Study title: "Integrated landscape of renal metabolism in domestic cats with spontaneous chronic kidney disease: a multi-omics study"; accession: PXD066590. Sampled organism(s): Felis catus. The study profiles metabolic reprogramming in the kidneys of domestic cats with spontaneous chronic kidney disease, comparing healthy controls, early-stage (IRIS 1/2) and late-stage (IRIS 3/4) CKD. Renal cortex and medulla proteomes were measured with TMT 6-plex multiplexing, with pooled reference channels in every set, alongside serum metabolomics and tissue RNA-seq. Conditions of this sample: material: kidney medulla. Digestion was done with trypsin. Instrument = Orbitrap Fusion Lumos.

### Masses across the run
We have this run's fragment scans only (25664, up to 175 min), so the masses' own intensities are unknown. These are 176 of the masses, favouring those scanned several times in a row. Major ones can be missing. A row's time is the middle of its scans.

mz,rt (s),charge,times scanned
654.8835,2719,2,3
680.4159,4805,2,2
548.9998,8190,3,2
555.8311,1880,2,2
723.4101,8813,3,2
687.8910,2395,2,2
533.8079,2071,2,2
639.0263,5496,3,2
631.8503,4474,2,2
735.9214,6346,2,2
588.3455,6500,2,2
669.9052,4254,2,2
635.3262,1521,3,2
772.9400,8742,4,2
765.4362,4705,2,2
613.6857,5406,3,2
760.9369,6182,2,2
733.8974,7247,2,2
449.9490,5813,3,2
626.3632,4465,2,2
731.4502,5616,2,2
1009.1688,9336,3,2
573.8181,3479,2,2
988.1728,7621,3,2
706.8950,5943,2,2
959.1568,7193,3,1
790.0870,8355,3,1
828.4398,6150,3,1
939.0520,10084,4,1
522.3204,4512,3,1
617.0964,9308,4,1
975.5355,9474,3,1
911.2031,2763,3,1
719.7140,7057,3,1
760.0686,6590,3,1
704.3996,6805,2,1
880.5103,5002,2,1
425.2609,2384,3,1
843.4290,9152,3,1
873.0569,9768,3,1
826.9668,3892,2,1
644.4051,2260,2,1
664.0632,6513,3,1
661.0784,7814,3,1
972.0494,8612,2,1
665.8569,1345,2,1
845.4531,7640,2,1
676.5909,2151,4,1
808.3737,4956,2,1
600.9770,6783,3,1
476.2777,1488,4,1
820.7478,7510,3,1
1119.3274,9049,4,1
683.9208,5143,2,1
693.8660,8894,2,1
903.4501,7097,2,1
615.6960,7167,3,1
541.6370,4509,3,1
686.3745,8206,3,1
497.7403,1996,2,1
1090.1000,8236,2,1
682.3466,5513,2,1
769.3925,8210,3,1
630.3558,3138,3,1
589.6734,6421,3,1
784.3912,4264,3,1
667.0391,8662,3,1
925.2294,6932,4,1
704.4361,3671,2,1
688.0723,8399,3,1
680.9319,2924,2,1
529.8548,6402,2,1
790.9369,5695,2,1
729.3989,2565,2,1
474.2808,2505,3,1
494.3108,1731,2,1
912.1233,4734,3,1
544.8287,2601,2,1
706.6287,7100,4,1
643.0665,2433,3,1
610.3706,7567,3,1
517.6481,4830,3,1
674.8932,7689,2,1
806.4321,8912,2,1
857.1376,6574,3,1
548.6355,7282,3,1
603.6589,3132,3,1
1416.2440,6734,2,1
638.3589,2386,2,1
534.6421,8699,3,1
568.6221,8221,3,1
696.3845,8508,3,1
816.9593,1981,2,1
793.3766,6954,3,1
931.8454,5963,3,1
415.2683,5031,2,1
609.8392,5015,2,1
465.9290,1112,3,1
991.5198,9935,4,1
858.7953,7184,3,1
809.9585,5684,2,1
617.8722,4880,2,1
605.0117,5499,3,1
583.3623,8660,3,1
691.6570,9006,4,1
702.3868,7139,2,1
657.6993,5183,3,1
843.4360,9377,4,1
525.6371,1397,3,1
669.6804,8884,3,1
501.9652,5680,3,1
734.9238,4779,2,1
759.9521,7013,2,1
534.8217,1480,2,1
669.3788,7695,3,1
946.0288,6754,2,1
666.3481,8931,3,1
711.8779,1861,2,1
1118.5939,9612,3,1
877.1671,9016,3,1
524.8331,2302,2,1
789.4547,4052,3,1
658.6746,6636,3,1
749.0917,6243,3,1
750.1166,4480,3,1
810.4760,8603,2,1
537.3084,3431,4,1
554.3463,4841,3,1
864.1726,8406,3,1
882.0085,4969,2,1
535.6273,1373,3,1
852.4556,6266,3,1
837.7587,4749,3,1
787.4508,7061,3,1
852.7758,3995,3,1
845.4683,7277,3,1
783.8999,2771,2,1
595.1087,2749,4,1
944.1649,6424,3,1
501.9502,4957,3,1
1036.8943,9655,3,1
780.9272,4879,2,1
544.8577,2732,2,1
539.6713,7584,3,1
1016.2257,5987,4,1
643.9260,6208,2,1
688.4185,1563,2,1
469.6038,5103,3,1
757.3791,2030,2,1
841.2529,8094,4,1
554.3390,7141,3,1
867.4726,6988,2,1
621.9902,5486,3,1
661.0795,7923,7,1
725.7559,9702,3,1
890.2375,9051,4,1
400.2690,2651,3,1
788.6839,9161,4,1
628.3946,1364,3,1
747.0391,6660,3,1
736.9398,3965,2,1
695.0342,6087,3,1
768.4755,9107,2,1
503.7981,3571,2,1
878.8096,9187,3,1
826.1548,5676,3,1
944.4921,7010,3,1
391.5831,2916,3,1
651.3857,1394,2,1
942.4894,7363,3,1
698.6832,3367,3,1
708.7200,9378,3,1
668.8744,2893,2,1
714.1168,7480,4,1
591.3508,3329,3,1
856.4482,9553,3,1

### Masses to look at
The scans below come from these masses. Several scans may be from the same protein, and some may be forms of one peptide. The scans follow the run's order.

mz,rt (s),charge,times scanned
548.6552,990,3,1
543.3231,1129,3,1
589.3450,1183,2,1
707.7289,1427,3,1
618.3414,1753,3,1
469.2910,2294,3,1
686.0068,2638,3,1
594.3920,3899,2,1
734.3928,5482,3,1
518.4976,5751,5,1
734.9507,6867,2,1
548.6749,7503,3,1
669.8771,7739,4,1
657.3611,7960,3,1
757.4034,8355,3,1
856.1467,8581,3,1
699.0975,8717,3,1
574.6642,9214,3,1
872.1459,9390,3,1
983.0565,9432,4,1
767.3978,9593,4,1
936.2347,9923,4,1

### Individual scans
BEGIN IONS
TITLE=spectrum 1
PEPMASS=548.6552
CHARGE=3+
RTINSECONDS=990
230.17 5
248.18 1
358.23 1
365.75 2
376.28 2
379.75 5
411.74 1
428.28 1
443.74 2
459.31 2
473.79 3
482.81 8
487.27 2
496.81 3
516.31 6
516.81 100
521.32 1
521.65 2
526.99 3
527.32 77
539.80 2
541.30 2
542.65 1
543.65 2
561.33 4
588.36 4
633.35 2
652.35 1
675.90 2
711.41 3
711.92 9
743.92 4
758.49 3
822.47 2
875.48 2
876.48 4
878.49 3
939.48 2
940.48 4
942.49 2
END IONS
Matches:
- [TMT6plex]-K[TMT6plex]GNPHEM[Oxidation]K[TMT6plex] | fairly confident, 90%
Source protein: NADH dehydrogenase [ubiquinone] 1 alpha subcomplex subunit 10, mitochondrial (NDUFA10, A0ABI7X5N5)
Labelled peaks:
- whole tag, 230.17
- y1, 376.28
- b3++, 379.75
- y5-CH4SO++, 411.74
- b4++, 428.28
- y5++, 443.74
- y2-CH4SO, 459.31
- b5++, 496.81
- prec-CH4SO+++, 527.32
- prec-H2O+++, 542.65
- b6++, 561.33
- y3-CH4SO, 588.36
- y3, 652.35
- b3, 758.49
- y5-CH4SO, 822.47

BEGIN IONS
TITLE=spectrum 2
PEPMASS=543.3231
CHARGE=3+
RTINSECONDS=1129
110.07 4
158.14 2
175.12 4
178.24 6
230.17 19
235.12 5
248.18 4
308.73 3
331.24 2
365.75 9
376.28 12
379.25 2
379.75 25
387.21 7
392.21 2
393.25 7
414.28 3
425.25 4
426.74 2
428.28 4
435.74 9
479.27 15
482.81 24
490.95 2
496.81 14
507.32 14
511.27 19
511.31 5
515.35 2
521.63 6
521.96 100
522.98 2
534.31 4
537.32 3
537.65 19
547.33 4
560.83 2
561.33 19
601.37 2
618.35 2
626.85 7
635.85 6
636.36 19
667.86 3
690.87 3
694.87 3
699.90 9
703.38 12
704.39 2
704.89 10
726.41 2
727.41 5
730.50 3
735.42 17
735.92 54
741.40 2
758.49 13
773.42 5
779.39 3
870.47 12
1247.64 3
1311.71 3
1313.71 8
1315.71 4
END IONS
Compared with scan 1, this peptide measures about 16.00 Da lighter. Recurring here: scan 1's b3, b3++, b4++, b5++, b6++ and y1. Moved by the same mass, divided by the ion's charge: that scan's y3 to 636.36, y5++ to 435.74.
Matches:
- [TMT6plex]-K[TMT6plex]GNPHEMK[TMT6plex] | confident, 99%
Source protein: NADH dehydrogenase [ubiquinone] 1 alpha subcomplex subunit 10, mitochondrial (NDUFA10, A0ABI7X5N5)
Labelled peaks:
- immonium H, 110.07
- whole tag, 230.17
- y1, 376.28
- b3++, 379.75
- y4++, 387.21
- y5-H2O++, 426.74
- b4++, 428.28
- y5++, 435.74
- b5++, 496.81
- y2, 507.32
- prec-H2O+++, 537.32
- prec-NH3+++, 537.65
- b6++, 561.33
- y3-H2O, 618.35
- b7++, 626.85
- y3, 636.36
- a3, 730.50
- b3, 758.49
- y4, 773.42
- y5, 870.47

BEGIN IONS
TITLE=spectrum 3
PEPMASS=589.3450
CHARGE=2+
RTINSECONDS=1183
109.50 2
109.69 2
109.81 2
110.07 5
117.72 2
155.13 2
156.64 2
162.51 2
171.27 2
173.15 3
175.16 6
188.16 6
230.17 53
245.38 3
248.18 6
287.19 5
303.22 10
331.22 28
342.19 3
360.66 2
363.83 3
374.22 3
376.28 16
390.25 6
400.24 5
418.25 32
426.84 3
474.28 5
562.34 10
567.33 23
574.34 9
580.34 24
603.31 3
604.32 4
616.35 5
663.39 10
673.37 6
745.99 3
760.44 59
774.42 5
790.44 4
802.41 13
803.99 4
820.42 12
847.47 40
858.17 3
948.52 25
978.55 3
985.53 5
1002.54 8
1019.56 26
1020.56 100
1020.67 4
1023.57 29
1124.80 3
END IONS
Matches:
- [TMT6plex]-TSPTGEK[TMT6plex] | confident, 99%
Source protein: NADH dehydrogenase [ubiquinone] iron-sulfur protein 6, mitochondrial (NDUFS6, A0ABI7VNU6)
Labelled peaks:
- whole tag, 230.17
- a1, 303.22
- b1, 331.22
- y1, 376.28
- a2, 390.25
- b2-H2O, 400.24
- b2, 418.25
- y3, 562.34
- prec-H2O++, 580.34
- b4, 616.35
- y4, 663.39
- b5, 673.37
- y5, 760.44
- a6, 774.42
- b6, 802.41
- y6, 847.47

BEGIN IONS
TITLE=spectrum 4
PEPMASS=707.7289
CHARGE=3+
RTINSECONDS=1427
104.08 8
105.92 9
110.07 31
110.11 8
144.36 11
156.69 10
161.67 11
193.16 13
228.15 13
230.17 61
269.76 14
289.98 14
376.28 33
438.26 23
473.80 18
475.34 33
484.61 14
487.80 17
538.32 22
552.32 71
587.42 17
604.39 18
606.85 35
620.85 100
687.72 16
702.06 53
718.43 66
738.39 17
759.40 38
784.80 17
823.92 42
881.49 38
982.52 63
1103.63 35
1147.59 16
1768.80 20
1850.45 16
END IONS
Matches:
- [TMT6plex]-K[TMT6plex]QC[Carbamidomethyl]VEHYNEVK[TMT6plex] | confident, 99%
Source protein: NADH dehydrogenase [ubiquinone] 1 alpha subcomplex subunit 10, mitochondrial (NDUFA10, A0ABI7X5N5)
Labelled peaks:
- immonium H, 110.07
- whole tag, 230.17
- y1, 376.28
- b3++, 438.26
- y2, 475.34
- b4++, 487.80
- b5++, 552.32
- b1, 587.42
- y3, 604.39
- b6++, 620.85
- prec-NH3+++, 702.06
- y4, 718.43
- b8++, 759.40
- b9++, 823.92
- y5, 881.49
- b5, 1103.63
- y7, 1147.59

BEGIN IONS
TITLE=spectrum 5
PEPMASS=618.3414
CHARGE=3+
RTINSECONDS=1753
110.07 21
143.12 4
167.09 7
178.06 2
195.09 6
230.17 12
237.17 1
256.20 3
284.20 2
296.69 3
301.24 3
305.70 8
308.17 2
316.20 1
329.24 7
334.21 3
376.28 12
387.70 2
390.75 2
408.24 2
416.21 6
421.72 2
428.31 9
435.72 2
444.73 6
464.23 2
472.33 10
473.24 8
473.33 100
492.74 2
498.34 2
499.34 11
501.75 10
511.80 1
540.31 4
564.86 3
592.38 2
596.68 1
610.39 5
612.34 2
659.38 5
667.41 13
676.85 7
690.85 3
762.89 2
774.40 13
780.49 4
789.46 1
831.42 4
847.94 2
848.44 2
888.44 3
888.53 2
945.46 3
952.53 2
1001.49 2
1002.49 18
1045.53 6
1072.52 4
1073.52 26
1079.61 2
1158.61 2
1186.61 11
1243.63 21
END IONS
Matches:
- [TMT6plex]-VVAC[Carbamidomethyl]DGGGGALGHPK[TMT6plex] | confident, 99%
Source protein: NADH dehydrogenase [ubiquinone] iron-sulfur protein 6, mitochondrial (NDUFS6, A0ABI7VNU6)
Labelled peaks:
- immonium H, 110.07
- int(GH-CO), 167.09
- int(GH), 195.09
- whole tag, 230.17
- y2++, 237.17
- a1, 301.24
- y3++, 305.70
- int(LGH), 308.17
- b1, 329.24
- y4++, 334.21
- y1, 376.28
- y5++, 390.75
- b2, 428.31
- y2, 473.33
- b3, 499.34
- y9++, 511.80
- y10++, 540.31
- y3-H2O, 592.38
- y3, 610.39
- prec-H2O+++, 612.34
- b4, 659.38
- y4, 667.41
- b13++, 690.85
- y14++, 762.89
- b5, 774.40
- y5, 780.49
- b6, 831.42
- b7, 888.44
- b8, 945.46
- b9, 1002.49
- a10, 1045.53
- b10, 1073.52
- y10, 1079.61
- a11, 1158.61
- b11, 1186.61
- b12, 1243.63

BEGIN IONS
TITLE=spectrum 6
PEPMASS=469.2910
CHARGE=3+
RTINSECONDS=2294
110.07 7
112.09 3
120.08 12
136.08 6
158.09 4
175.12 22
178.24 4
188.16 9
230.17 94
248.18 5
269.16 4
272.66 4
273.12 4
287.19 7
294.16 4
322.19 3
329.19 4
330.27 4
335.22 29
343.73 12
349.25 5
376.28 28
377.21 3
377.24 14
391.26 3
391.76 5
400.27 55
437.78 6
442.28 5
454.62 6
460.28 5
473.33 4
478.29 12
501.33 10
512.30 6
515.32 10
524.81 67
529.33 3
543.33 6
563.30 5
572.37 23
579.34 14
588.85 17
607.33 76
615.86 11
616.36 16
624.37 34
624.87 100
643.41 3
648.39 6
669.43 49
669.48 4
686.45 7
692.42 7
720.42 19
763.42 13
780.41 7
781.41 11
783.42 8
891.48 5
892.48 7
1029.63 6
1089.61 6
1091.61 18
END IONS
Matches:
- [TMT6plex]-FTELPGRK[TMT6plex] | confident, 99%
Source protein: NADH dehydrogenase [ubiquinone] 1 alpha subcomplex subunit 10, mitochondrial (NDUFA10, A0ABI7X5N5)
Labelled peaks:
- immonium R-NH3, 112.09
- immonium F, 120.08
- whole tag, 230.17
- y4-NH3++, 335.22
- y4++, 343.73
- a1, 349.25
- y1, 376.28
- b1, 377.24
- y5-NH3++, 391.76
- y5++, 400.27
- b2-H2O, 460.28
- b2, 478.29
- y7++, 515.32
- y3-NH3, 572.37
- a3, 579.34
- b3, 607.33
- y4-NH3, 669.43
- y4, 686.45
- a4, 692.42
- b4, 720.42
- y7, 1029.63

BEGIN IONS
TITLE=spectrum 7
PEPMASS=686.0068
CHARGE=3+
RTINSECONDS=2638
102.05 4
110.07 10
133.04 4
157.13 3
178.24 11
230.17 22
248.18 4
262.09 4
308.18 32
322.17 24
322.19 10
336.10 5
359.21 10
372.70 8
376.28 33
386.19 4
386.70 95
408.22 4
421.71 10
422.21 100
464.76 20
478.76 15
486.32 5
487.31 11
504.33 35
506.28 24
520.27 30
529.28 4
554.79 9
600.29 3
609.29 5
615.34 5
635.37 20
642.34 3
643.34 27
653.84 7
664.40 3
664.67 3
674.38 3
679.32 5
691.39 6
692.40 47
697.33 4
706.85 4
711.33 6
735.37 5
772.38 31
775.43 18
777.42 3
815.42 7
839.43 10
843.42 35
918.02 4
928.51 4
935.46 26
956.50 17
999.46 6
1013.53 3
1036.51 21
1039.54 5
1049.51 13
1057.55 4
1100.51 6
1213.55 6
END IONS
Matches:
- [TMT6plex]-EFHEAITC[Carbamidomethyl]M[Oxidation]GMQK[TMT6plex] | confident, 99%
Source protein: Alpha-1-acid glycoprotein (ORM1, A0ABI7WZE4)
Labelled peaks:
- immonium E, 102.05
- immonium H, 110.07
- immonium C(cam), 133.04
- whole tag, 230.17
- int(TC[Carbamidomethyl]), 262.09
- b3++, 322.17
- int(M[Oxidation]GM), 336.10
- b1, 359.21
- y1, 376.28
- b4++, 386.70
- b5++, 422.21
- b6++, 478.76
- y2-H2O, 486.32
- y2-NH3, 487.31
- y2, 504.33
- b2, 506.28
- b7-H2O++, 520.27
- b7++, 529.28
- b8-H2O++, 600.29
- b8++, 609.29
- a3, 615.34
- y3, 635.37
- b3, 643.34
- prec-CH4SO+++, 664.67
- y4-H2O, 674.38
- y4, 692.40
- b10++, 711.33
- b4, 772.38
- y5-CH4SO, 775.43
- a5, 815.42
- y5, 839.43
- b5, 843.42
- a6, 928.51
- y6-CH4SO, 935.46
- b6, 956.50
- y6, 999.46
- y7-CH4SO, 1036.51
- b7-H2O, 1039.54
- b7, 1057.55
- y7, 1100.51

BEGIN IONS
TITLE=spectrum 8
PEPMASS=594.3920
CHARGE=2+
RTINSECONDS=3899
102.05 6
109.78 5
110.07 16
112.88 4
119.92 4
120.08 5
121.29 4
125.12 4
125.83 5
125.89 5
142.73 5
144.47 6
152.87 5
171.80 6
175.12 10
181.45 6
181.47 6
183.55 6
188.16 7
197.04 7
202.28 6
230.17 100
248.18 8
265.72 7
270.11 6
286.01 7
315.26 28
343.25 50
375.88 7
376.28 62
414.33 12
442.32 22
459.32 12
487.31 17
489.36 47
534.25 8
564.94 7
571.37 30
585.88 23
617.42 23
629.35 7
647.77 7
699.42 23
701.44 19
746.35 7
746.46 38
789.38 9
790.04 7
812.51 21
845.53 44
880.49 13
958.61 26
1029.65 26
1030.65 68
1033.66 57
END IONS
Matches: no confident match

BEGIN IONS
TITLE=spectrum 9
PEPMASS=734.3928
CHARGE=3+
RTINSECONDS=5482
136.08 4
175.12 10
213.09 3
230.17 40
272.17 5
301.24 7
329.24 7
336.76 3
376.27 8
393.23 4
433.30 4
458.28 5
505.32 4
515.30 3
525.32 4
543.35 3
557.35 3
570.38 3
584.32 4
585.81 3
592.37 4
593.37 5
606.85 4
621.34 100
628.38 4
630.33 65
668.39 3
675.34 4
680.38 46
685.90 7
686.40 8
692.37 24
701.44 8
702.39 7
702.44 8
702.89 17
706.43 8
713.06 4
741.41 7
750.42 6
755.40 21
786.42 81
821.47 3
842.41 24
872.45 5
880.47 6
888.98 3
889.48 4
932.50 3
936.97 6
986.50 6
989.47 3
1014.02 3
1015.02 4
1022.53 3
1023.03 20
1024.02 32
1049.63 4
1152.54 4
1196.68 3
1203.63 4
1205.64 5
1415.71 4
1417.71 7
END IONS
Matches:
- [TMT6plex]-VEGDPDFYK[TMT6plex]PGISYR | confident, 99%
Source protein: Spondin-1 (SPON1, A0ABI7XIF1)
Labelled peaks:
- immonium Y, 136.08
- y1, 175.12
- int(DP), 213.09
- whole tag, 230.17
- a1, 301.24
- b1, 329.24
- b2, 458.28
- b3, 515.30
- y7++, 525.32
- y8++, 606.85
- b4, 630.33
- int(FYK[TMT6plex]), 668.39
- y6-NH3, 675.34
- y9++, 680.38
- y6, 692.37
- b9++, 755.40
- y11++, 786.42
- b6, 842.41
- y13++, 872.45
- b12-NH3++, 880.47
- b12++, 888.98
- b12++ isotope, 889.48
- b13++, 932.50
- y14++, 936.97
- b7, 989.47
- y7, 1049.63
- b8, 1152.54

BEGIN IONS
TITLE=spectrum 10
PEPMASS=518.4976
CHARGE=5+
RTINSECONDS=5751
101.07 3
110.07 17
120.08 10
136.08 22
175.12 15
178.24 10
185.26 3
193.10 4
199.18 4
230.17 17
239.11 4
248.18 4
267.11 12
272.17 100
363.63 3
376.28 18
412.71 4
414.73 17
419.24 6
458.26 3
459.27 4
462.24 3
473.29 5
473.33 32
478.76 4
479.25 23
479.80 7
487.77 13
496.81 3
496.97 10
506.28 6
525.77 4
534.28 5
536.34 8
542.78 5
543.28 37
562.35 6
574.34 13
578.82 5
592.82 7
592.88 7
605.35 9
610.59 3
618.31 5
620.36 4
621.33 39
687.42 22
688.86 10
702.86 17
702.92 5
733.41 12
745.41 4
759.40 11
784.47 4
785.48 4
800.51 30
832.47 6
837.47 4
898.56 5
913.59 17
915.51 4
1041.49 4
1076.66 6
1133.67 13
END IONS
Matches:
- HEFGK[TMT6plex]EQVGYLLLTK[TMT6plex]DPR | confident, 99%
Source protein: Alpha-1-acid glycoprotein (ORM1, A0ABI7WZE4)
Labelled peaks:
- immonium Q, 101.07
- immonium H, 110.07
- immonium F, 120.08
- immonium Y, 136.08
- y1, 175.12
- whole tag, 230.17
- a2, 239.11
- b2, 267.11
- y2, 272.17
- b5++, 414.73
- int(K[TMT6plex]D), 473.29
- b6++, 479.25
- y6++, 479.80
- b7-H2O++, 534.28
- y7++, 536.34
- b7++, 543.28
- int(FGK[TMT6plex]), 562.35
- int(TK[TMT6plex]D), 574.34
- b8++, 592.82
- y8++, 592.88
- b9++, 621.33
- int(LTK[TMT6plex]D), 687.42
- b10++, 702.86
- y10++, 702.92
- b11++, 759.40

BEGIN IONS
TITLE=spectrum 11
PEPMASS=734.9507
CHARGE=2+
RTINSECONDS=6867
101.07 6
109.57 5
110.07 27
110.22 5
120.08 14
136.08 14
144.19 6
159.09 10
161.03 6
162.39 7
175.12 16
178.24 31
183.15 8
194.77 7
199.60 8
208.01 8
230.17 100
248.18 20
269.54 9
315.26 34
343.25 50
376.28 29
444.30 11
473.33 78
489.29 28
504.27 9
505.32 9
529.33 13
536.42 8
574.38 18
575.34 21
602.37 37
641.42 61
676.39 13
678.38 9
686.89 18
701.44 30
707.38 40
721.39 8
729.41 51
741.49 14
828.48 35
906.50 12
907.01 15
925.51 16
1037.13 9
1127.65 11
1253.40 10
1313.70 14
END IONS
Matches:
- [TMT6plex]-IWAEVPAPK[TMT6plex] | confident, 99%
Source protein: aldehyde dehydrogenase (NAD(+)) (ALDH7A1, A0ABI7ZXA3)
Labelled peaks:
- immonium W, 159.09
- whole tag, 230.17
- a1, 315.26
- b1, 343.25
- y1, 376.28
- y2, 473.33
- b2, 529.33
- y4, 641.42
- b4, 729.41
- b5, 828.48

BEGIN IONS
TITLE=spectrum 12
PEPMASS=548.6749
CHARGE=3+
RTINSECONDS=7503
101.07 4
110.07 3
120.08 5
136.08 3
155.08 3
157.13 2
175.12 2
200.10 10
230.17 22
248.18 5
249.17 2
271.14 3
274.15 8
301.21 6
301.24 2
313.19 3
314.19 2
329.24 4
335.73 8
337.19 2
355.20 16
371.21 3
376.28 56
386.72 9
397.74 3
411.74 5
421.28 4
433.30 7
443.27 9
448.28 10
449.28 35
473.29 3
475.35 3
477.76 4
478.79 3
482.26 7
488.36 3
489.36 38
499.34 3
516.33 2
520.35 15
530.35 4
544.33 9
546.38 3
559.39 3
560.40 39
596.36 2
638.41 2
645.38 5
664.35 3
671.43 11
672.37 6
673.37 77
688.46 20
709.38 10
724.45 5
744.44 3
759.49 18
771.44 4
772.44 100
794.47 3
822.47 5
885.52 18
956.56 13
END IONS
Matches:
- [TMT6plex]-VSGAEVIAQALK[TMT6plex] | confident, 99%
Source protein: 2-hydroxyacyl-CoA lyase (HACL1, A0ABI7ZXF7)
Labelled peaks:
- immonium Q, 101.07
- int(AQ), 200.10
- whole tag, 230.17
- int(AQA), 271.14
- a1, 301.24
- int(IAQ), 313.19
- b1, 329.24
- y1, 376.28
- b3, 473.29
- y2, 489.36
- a4, 516.33
- b4, 544.33
- y3, 560.40
- a5, 645.38
- y4-NH3, 671.43
- b5, 673.37
- y4, 688.46
- a6, 744.44
- y5, 759.49
- b6, 772.44
- b7, 885.52
- b8, 956.56

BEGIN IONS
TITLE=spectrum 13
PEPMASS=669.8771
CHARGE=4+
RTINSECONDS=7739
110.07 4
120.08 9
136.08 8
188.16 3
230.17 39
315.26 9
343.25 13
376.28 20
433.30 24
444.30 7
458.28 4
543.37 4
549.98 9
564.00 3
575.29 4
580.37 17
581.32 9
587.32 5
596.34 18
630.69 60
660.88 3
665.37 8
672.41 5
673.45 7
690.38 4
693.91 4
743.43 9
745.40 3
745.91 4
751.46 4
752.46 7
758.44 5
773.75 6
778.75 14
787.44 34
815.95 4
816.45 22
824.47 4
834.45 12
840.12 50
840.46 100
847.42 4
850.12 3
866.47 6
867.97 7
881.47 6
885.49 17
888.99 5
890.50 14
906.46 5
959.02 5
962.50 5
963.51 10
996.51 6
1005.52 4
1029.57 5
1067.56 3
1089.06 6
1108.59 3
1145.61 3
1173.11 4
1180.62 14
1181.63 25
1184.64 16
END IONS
Matches:
- [TMT6plex]-LTVEDLEK[TMT6plex]ERDFYFGK[TMT6plex] | confident, 99%
Source protein: End-binding protein 1 (MAPRE1, A0ABI7ZAR0)
Labelled peaks:
- immonium F, 120.08
- immonium Y, 136.08
- whole tag, 230.17
- a1, 315.26
- b1, 343.25
- y1, 376.28
- y2, 433.30
- b2, 444.30
- b3, 543.37
- y9+++, 549.98
- y3, 580.37
- y7++, 581.32
- b11+++, 596.34
- y11+++, 630.69
- prec-H2O++++, 665.37
- b4, 672.41
- b8++, 693.91
- y4, 743.43
- b9++, 758.44
- y15+++, 778.75
- b5, 787.44
- y9-NH3++, 815.95
- y9++, 824.47
- b11-NH3++, 885.49
- y10++, 888.99
- y5, 890.50
- b12-NH3++, 959.02
- y6, 1005.52
- b7, 1029.57
- y13++, 1067.56
- y14-NH3++, 1108.59

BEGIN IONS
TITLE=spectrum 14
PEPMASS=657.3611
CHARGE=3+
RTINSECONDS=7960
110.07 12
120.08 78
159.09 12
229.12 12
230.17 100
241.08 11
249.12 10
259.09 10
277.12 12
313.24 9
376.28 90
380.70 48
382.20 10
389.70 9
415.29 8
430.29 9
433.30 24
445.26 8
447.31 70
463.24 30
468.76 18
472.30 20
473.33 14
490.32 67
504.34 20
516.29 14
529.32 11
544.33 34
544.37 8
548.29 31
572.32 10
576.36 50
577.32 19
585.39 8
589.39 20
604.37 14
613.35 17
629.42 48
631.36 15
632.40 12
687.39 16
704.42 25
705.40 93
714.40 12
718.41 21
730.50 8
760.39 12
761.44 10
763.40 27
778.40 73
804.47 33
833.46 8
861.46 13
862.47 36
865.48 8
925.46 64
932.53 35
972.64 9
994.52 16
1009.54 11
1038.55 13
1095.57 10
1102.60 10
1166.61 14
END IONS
Matches:
- [TMT6plex]-QSVSM[Oxidation]FLGAVEEAK[TMT6plex] | confident, 99%
Source protein: aldehyde dehydrogenase (NAD(+)) (ALDH7A1, A0ABI7ZXA3)
Labelled peaks:
- immonium F, 120.08
- int(VE), 229.12
- whole tag, 230.17
- int(EE-H2O), 241.08
- int(EE), 259.09
- y1, 376.28
- y2-NH3, 430.29
- b2, 445.26
- y2, 447.31
- b3, 544.33
- y3, 576.36
- b4-H2O, 613.35
- b4, 631.36
- y4-H2O, 687.39
- y4, 705.40
- b5-CH4SO, 714.40
- b5-H2O, 760.39
- b5, 778.40
- y5, 804.47
- b6-CH4SO, 861.46
- b6, 925.46
- y7, 932.53
- b7, 1038.55
- b8, 1095.57
- b9-CH4SO, 1102.60
- b9, 1166.61

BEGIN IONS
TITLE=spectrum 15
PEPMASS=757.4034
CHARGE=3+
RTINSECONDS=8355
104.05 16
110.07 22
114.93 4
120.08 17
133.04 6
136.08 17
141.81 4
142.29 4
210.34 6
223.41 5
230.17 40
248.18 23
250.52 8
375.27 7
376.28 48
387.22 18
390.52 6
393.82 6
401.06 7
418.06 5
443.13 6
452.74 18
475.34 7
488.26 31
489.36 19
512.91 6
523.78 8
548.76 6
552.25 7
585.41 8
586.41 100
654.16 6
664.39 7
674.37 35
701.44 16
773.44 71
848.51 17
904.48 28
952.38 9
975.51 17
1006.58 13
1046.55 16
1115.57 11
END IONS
Matches:
- [TMT6plex]-QSTQVMAASMSAFDPLK[TMT6plex] | confident, 99%
Source protein: PB1 domain-containing protein (TFG, A0ABI7X9T2)
Labelled peaks:
- immonium M, 104.05
- immonium F, 120.08
- whole tag, 230.17
- y1, 376.28
- y2, 489.36
- y3, 586.41
- b4, 674.37
- y4, 701.44
- b5, 773.44
- y5, 848.51
- b6, 904.48
- b7, 975.51
- y7, 1006.58
- b8, 1046.55
- b9-H2O, 1115.57

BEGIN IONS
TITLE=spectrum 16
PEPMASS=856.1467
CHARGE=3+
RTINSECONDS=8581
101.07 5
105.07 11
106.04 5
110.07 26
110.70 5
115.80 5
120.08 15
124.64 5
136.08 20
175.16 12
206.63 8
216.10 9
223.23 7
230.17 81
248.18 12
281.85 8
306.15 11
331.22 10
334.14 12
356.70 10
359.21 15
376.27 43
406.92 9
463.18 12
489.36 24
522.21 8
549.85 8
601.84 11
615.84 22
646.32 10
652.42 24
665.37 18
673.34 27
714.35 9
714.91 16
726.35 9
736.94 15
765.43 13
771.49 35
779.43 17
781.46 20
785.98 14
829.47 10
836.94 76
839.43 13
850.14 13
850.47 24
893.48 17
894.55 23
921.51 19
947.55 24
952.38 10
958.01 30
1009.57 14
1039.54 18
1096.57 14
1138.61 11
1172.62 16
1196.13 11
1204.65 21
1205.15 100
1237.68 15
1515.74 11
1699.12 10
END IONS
Matches:
- [TMT6plex]-EAQDAEK[TMT6plex]VVEDIEYLK[TMT6plex] | confident, 99%
Source protein: NADH dehydrogenase [ubiquinone] 1 alpha subcomplex subunit 10, mitochondrial (NDUFA10, A0ABI7X5N5)
Labelled peaks:
- immonium Q, 101.07
- immonium Y, 136.08
- whole tag, 230.17
- a1, 331.22
- b1, 359.21
- y1, 376.27
- y2, 489.36
- b7++, 615.84
- y3, 652.42
- b8++, 665.37
- b4, 673.34
- b9++, 714.91
- b10++, 779.43
- y4, 781.46
- b11++, 836.94
- prec-H2O+++, 850.14
- prec-NH3+++, 850.47
- b12++, 893.48
- y5, 894.55
- y12++, 947.55
- b13++, 958.01
- y6, 1009.57
- b14++, 1039.54
- y7, 1138.61
- y8, 1237.68

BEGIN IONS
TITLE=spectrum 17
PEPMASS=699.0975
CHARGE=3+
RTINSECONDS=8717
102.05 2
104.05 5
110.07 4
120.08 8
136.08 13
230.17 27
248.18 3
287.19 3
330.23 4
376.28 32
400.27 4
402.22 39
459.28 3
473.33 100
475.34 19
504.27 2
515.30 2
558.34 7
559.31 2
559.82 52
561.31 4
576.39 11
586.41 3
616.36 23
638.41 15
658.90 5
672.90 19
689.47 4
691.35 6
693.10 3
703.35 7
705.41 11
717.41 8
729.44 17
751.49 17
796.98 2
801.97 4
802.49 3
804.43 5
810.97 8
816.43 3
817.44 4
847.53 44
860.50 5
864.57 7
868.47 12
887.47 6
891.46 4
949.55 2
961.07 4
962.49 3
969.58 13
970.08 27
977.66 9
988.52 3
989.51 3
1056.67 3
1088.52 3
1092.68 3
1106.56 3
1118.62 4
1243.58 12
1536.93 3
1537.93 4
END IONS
Matches:
- [TMT6plex]-GDPFK[TMT6plex]DIILYVK[TMT6plex] | confident, 99%
Source protein: Basic leucine zipper and W2 domains 1 (A0ABI7ZY11)
Labelled peaks:
- immonium F, 120.08
- immonium Y, 136.08
- whole tag, 230.17
- b1, 287.19
- y1, 376.28
- b2, 402.22
- y2, 475.34
- b6++, 559.82
- b7++, 616.36
- y3, 638.41
- b8++, 672.90
- prec-H2O+++, 693.10
- int(DPFK[TMT6plex]), 717.41
- b9++, 729.44
- y4, 751.49
- b10-H2O++, 801.97
- b10++, 810.97
- y10++, 847.53
- b11++, 860.50
- y5, 864.57
- y6, 977.66
- y7, 1092.68
- b6, 1118.62
Probably mixed in: [TMT6plex]-AVC[Carbamidomethyl]MLSNTTAIAEAWAR [z=3] - b2 400.27, b4 691.35, y6 703.35, b5 804.43, y7 816.43, y8 887.47, b6 891.46, y9 988.52

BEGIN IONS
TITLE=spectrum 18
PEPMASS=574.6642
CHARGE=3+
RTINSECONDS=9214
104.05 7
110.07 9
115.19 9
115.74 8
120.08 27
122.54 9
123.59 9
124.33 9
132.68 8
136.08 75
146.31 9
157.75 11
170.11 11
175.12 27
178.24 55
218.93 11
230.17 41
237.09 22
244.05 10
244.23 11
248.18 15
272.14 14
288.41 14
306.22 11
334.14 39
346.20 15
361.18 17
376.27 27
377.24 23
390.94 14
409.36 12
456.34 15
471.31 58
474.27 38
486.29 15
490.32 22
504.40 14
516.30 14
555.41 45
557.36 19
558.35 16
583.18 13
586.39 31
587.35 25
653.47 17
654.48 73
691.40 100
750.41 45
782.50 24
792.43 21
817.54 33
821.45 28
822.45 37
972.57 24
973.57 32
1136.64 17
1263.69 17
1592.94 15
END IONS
Matches:
- [TMT6plex]-LQYGPLAYILGER | confident, 99%
Source protein: NADH dehydrogenase [ubiquinone] 1 alpha subcomplex subunit 10, mitochondrial (NDUFA10, A0ABI7X5N5)
Labelled peaks:
- immonium Y, 136.08
- y1, 175.12
- whole tag, 230.17
- y3, 361.18
- b2, 471.31
- y4, 474.27
- y9++, 516.30
- y5, 587.35
- b4, 691.40
- y6, 750.41
- y7, 821.45
- b7, 972.57

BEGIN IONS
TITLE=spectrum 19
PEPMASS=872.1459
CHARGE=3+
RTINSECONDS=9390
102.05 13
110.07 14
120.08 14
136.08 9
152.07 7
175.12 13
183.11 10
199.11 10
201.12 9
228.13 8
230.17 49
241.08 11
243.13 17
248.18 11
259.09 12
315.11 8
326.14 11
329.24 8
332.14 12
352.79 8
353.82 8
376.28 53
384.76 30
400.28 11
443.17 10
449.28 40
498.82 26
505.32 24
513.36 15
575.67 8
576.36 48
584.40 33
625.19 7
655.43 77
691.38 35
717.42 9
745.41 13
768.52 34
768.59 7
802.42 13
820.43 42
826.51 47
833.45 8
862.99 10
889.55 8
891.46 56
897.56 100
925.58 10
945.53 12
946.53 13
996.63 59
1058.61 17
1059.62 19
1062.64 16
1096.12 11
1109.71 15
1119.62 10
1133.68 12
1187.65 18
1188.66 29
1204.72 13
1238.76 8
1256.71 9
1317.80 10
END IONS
Matches: not identified

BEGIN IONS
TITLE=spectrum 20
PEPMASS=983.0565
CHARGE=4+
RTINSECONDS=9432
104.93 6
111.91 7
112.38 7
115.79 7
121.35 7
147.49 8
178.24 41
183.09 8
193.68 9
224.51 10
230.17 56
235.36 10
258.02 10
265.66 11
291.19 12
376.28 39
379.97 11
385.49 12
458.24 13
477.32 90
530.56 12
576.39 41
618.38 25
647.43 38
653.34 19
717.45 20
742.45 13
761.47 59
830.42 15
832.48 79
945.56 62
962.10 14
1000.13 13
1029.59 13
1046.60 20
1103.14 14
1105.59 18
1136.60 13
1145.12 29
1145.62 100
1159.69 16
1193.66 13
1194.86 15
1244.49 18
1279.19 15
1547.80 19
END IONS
Matches:
- [TMT6plex]-FIQVDIC[Carbamidomethyl]AEELGNNVK[TMT6plex]PAVTLLGDINAVTK[TMT6plex] | confident, 99%
Source protein: 2-hydroxyacyl-CoA lyase (HACL1, A0ABI7ZXF7)
Labelled peaks:
- whole tag, 230.17
- y1, 376.28
- y2, 477.32
- y3, 576.39
- b3, 618.38
- y4, 647.43
- b4, 717.45
- y5, 761.47
- b5, 832.48
- b6, 945.56
- y8-NH3, 1029.59
- y8, 1046.60
- b7, 1105.59
- b16-NH3++, 1136.60
- b16++, 1145.12
- y9, 1159.69
- b11, 1547.80

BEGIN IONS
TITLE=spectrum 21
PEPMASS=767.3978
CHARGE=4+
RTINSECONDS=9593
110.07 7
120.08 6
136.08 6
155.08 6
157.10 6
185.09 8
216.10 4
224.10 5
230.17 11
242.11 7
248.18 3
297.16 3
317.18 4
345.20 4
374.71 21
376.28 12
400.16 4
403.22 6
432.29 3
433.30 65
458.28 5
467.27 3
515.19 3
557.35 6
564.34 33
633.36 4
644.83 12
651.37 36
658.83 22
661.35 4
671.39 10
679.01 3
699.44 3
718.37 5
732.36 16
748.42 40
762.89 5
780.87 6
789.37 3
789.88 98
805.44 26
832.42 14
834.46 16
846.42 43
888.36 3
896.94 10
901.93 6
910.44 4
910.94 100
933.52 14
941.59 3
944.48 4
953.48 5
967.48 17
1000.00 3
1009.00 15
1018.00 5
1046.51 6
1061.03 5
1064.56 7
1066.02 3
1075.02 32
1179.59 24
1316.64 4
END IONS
Matches:
- [TMT6plex]-DIVNYVMDHFDIEITGGLGPSMGK[TMT6plex] | confident, 99%
Source protein: Alanine--glyoxylate aminotransferase (AGXT, P41689)
Labelled peaks:
- immonium H, 110.07
- immonium F, 120.08
- immonium Y, 136.08
- int(GP), 155.08
- int(PS-CO), 157.10
- int(PS), 185.09
- int(TGG), 216.10
- int(GPS-H2O), 224.10
- whole tag, 230.17
- int(GPS), 242.11
- y4-H2O++, 317.18
- b1, 345.20
- y5++, 374.71
- y1, 376.28
- int(DHF), 400.16
- y6++, 403.22
- y2, 433.30
- b2, 458.28
- int(DHFD), 515.19
- b3, 557.35
- y3, 564.34
- y4-H2O, 633.36
- y4, 651.37
- b9++, 658.83
- b4, 671.39
- b10++, 732.36
- y5, 748.42
- prec-H2O++++, 762.89
- b11-H2O++, 780.87
- b11++, 789.88
- y6, 805.44
- b5, 834.46
- b12++, 846.42
- b13-H2O++, 901.93
- b13++, 910.94
- b6, 933.52
- b14++, 967.48
- b15-H2O++, 1009.00
- b15++, 1018.00
- b16++, 1046.51
- b7, 1064.56
- b17-H2O++, 1066.02
- b17++, 1075.02
- b8, 1179.59
- b9, 1316.64

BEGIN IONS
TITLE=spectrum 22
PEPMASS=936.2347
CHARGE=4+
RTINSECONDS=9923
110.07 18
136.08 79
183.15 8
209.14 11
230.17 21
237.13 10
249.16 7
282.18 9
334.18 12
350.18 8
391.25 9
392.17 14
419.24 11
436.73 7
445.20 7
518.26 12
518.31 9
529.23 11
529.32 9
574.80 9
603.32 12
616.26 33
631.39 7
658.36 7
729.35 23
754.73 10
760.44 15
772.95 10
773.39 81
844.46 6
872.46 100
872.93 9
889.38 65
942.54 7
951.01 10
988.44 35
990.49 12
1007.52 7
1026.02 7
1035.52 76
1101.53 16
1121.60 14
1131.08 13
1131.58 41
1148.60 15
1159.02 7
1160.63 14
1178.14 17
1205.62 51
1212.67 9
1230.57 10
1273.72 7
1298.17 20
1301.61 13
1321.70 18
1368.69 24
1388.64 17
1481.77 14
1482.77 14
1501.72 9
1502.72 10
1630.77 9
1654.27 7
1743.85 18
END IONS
Matches:
- [TMT6plex]-LGEEDVYIGYLPLAHVLELSAELVC[Carbamidomethyl]LSHGC[Carbamidomethyl]R | confident, 99%
Source protein: long-chain-fatty-acid--CoA ligase (ACSL3, A0ABI7ZNN1)
Labelled peaks:
- immonium H, 110.07
- immonium Y, 136.08
- int(HV-CO), 209.14
- whole tag, 230.17
- int(HV), 237.13
- int(PLA), 282.18
- int(YIG), 334.18
- y3, 392.17
- int(PLAH), 419.24
- y7++, 445.20
- int(PLAHV), 518.31
- y4, 529.23
- b3, 529.32
- y5, 616.26
- int(PLAHVL), 631.39
- b4, 658.36
- y6, 729.35
- b5, 773.39
- a6, 844.46
- b6, 872.46
- y7, 889.38
- y8, 988.44
- y17++, 990.49
- a7, 1007.52
- y18++, 1026.02
- b7, 1035.52
- y9, 1101.53
- y20++, 1131.08
- b8, 1148.60
- b9, 1205.62
- y10, 1230.57
- y11, 1301.61
- b10, 1368.69
- y12, 1388.64
- b11, 1481.77
- b11 isotope, 1482.77
- y13, 1501.72
- y13 isotope, 1502.72
- y14, 1630.77
- y15, 1743.85

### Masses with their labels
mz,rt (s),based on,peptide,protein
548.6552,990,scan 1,[TMT6plex]-K[TMT6plex]GNPHEM[Oxidation]K[TMT6plex],NDUFA10
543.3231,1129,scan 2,[TMT6plex]-K[TMT6plex]GNPHEMK[TMT6plex],NDUFA10
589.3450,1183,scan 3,[TMT6plex]-TSPTGEK[TMT6plex],NDUFS6
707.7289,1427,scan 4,[TMT6plex]-K[TMT6plex]QC[Carbamidomethyl]VEHYNEVK[TMT6plex],NDUFA10
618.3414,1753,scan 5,[TMT6plex]-VVAC[Carbamidomethyl]DGGGGALGHPK[TMT6plex],NDUFS6
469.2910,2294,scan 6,[TMT6plex]-FTELPGRK[TMT6plex],NDUFA10
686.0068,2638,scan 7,[TMT6plex]-EFHEAITC[Carbamidomethyl]M[Oxidation]GMQK[TMT6plex],ORM1
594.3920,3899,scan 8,unknown,-
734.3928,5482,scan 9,[TMT6plex]-VEGDPDFYK[TMT6plex]PGISYR,SPON1
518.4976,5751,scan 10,HEFGK[TMT6plex]EQVGYLLLTK[TMT6plex]DPR,ORM1
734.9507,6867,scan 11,[TMT6plex]-IWAEVPAPK[TMT6plex],ALDH7A1
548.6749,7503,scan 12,[TMT6plex]-VSGAEVIAQALK[TMT6plex],HACL1
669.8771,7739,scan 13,[TMT6plex]-LTVEDLEK[TMT6plex]ERDFYFGK[TMT6plex],MAPRE1
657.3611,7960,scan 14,[TMT6plex]-QSVSM[Oxidation]FLGAVEEAK[TMT6plex],ALDH7A1
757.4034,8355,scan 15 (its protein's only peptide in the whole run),[TMT6plex]-QSTQVMAASMSAFDPLK[TMT6plex],TFG (rests on one peptide)
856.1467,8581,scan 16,[TMT6plex]-EAQDAEK[TMT6plex]VVEDIEYLK[TMT6plex],NDUFA10
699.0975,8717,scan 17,[TMT6plex]-GDPFK[TMT6plex]DIILYVK[TMT6plex],Basic leucine zipper and W2 domains 1 (A0ABI7ZY11)
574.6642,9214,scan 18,[TMT6plex]-LQYGPLAYILGER,NDUFA10
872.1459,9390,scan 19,unknown,-
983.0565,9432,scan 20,[TMT6plex]-FIQVDIC[Carbamidomethyl]AEELGNNVK[TMT6plex]PAVTLLGDINAVTK[TMT6plex],HACL1
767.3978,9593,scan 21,[TMT6plex]-DIVNYVMDHFDIEITGGLGPSMGK[TMT6plex],AGXT
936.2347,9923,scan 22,[TMT6plex]-LGEEDVYIGYLPLAHVLELSAELVC[Carbamidomethyl]LSHGC[Carbamidomethyl]R,ACSL3

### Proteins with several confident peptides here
- Scans 1, 2, 4, 6, 16 and 18: 5 peptides of NADH dehydrogenase [ubiquinone] 1 alpha subcomplex subunit 10, mitochondrial (NDUFA10, A0ABI7X5N5). These scans cover residues 36-48, 181-191, 221-228, 262-277 and 431-438 of its 455 residues.
- Scans 3 and 5: 2 peptides of NADH dehydrogenase [ubiquinone] iron-sulfur protein 6, mitochondrial (NDUFS6, A0ABI7VNU6). These scans cover residues 32-38 and 84-98 of its 125 residues.
- Scans 7 and 10: 2 peptides of Alpha-1-acid glycoprotein (ORM1, A0ABI7WZE4). These scans cover residues 109-126 and 158-170 of its 201 residues.
- Scans 11 and 14: 2 peptides of aldehyde dehydrogenase (NAD(+)) (ALDH7A1, A0ABI7ZXA3). These scans cover residues 176-184 and 451-464 of its 614 residues.
- Scans 12 and 20: 2 peptides of 2-hydroxyacyl-CoA lyase (HACL1, A0ABI7ZXF7). These scans cover residues 17-28 and 304-333 of its 626 residues.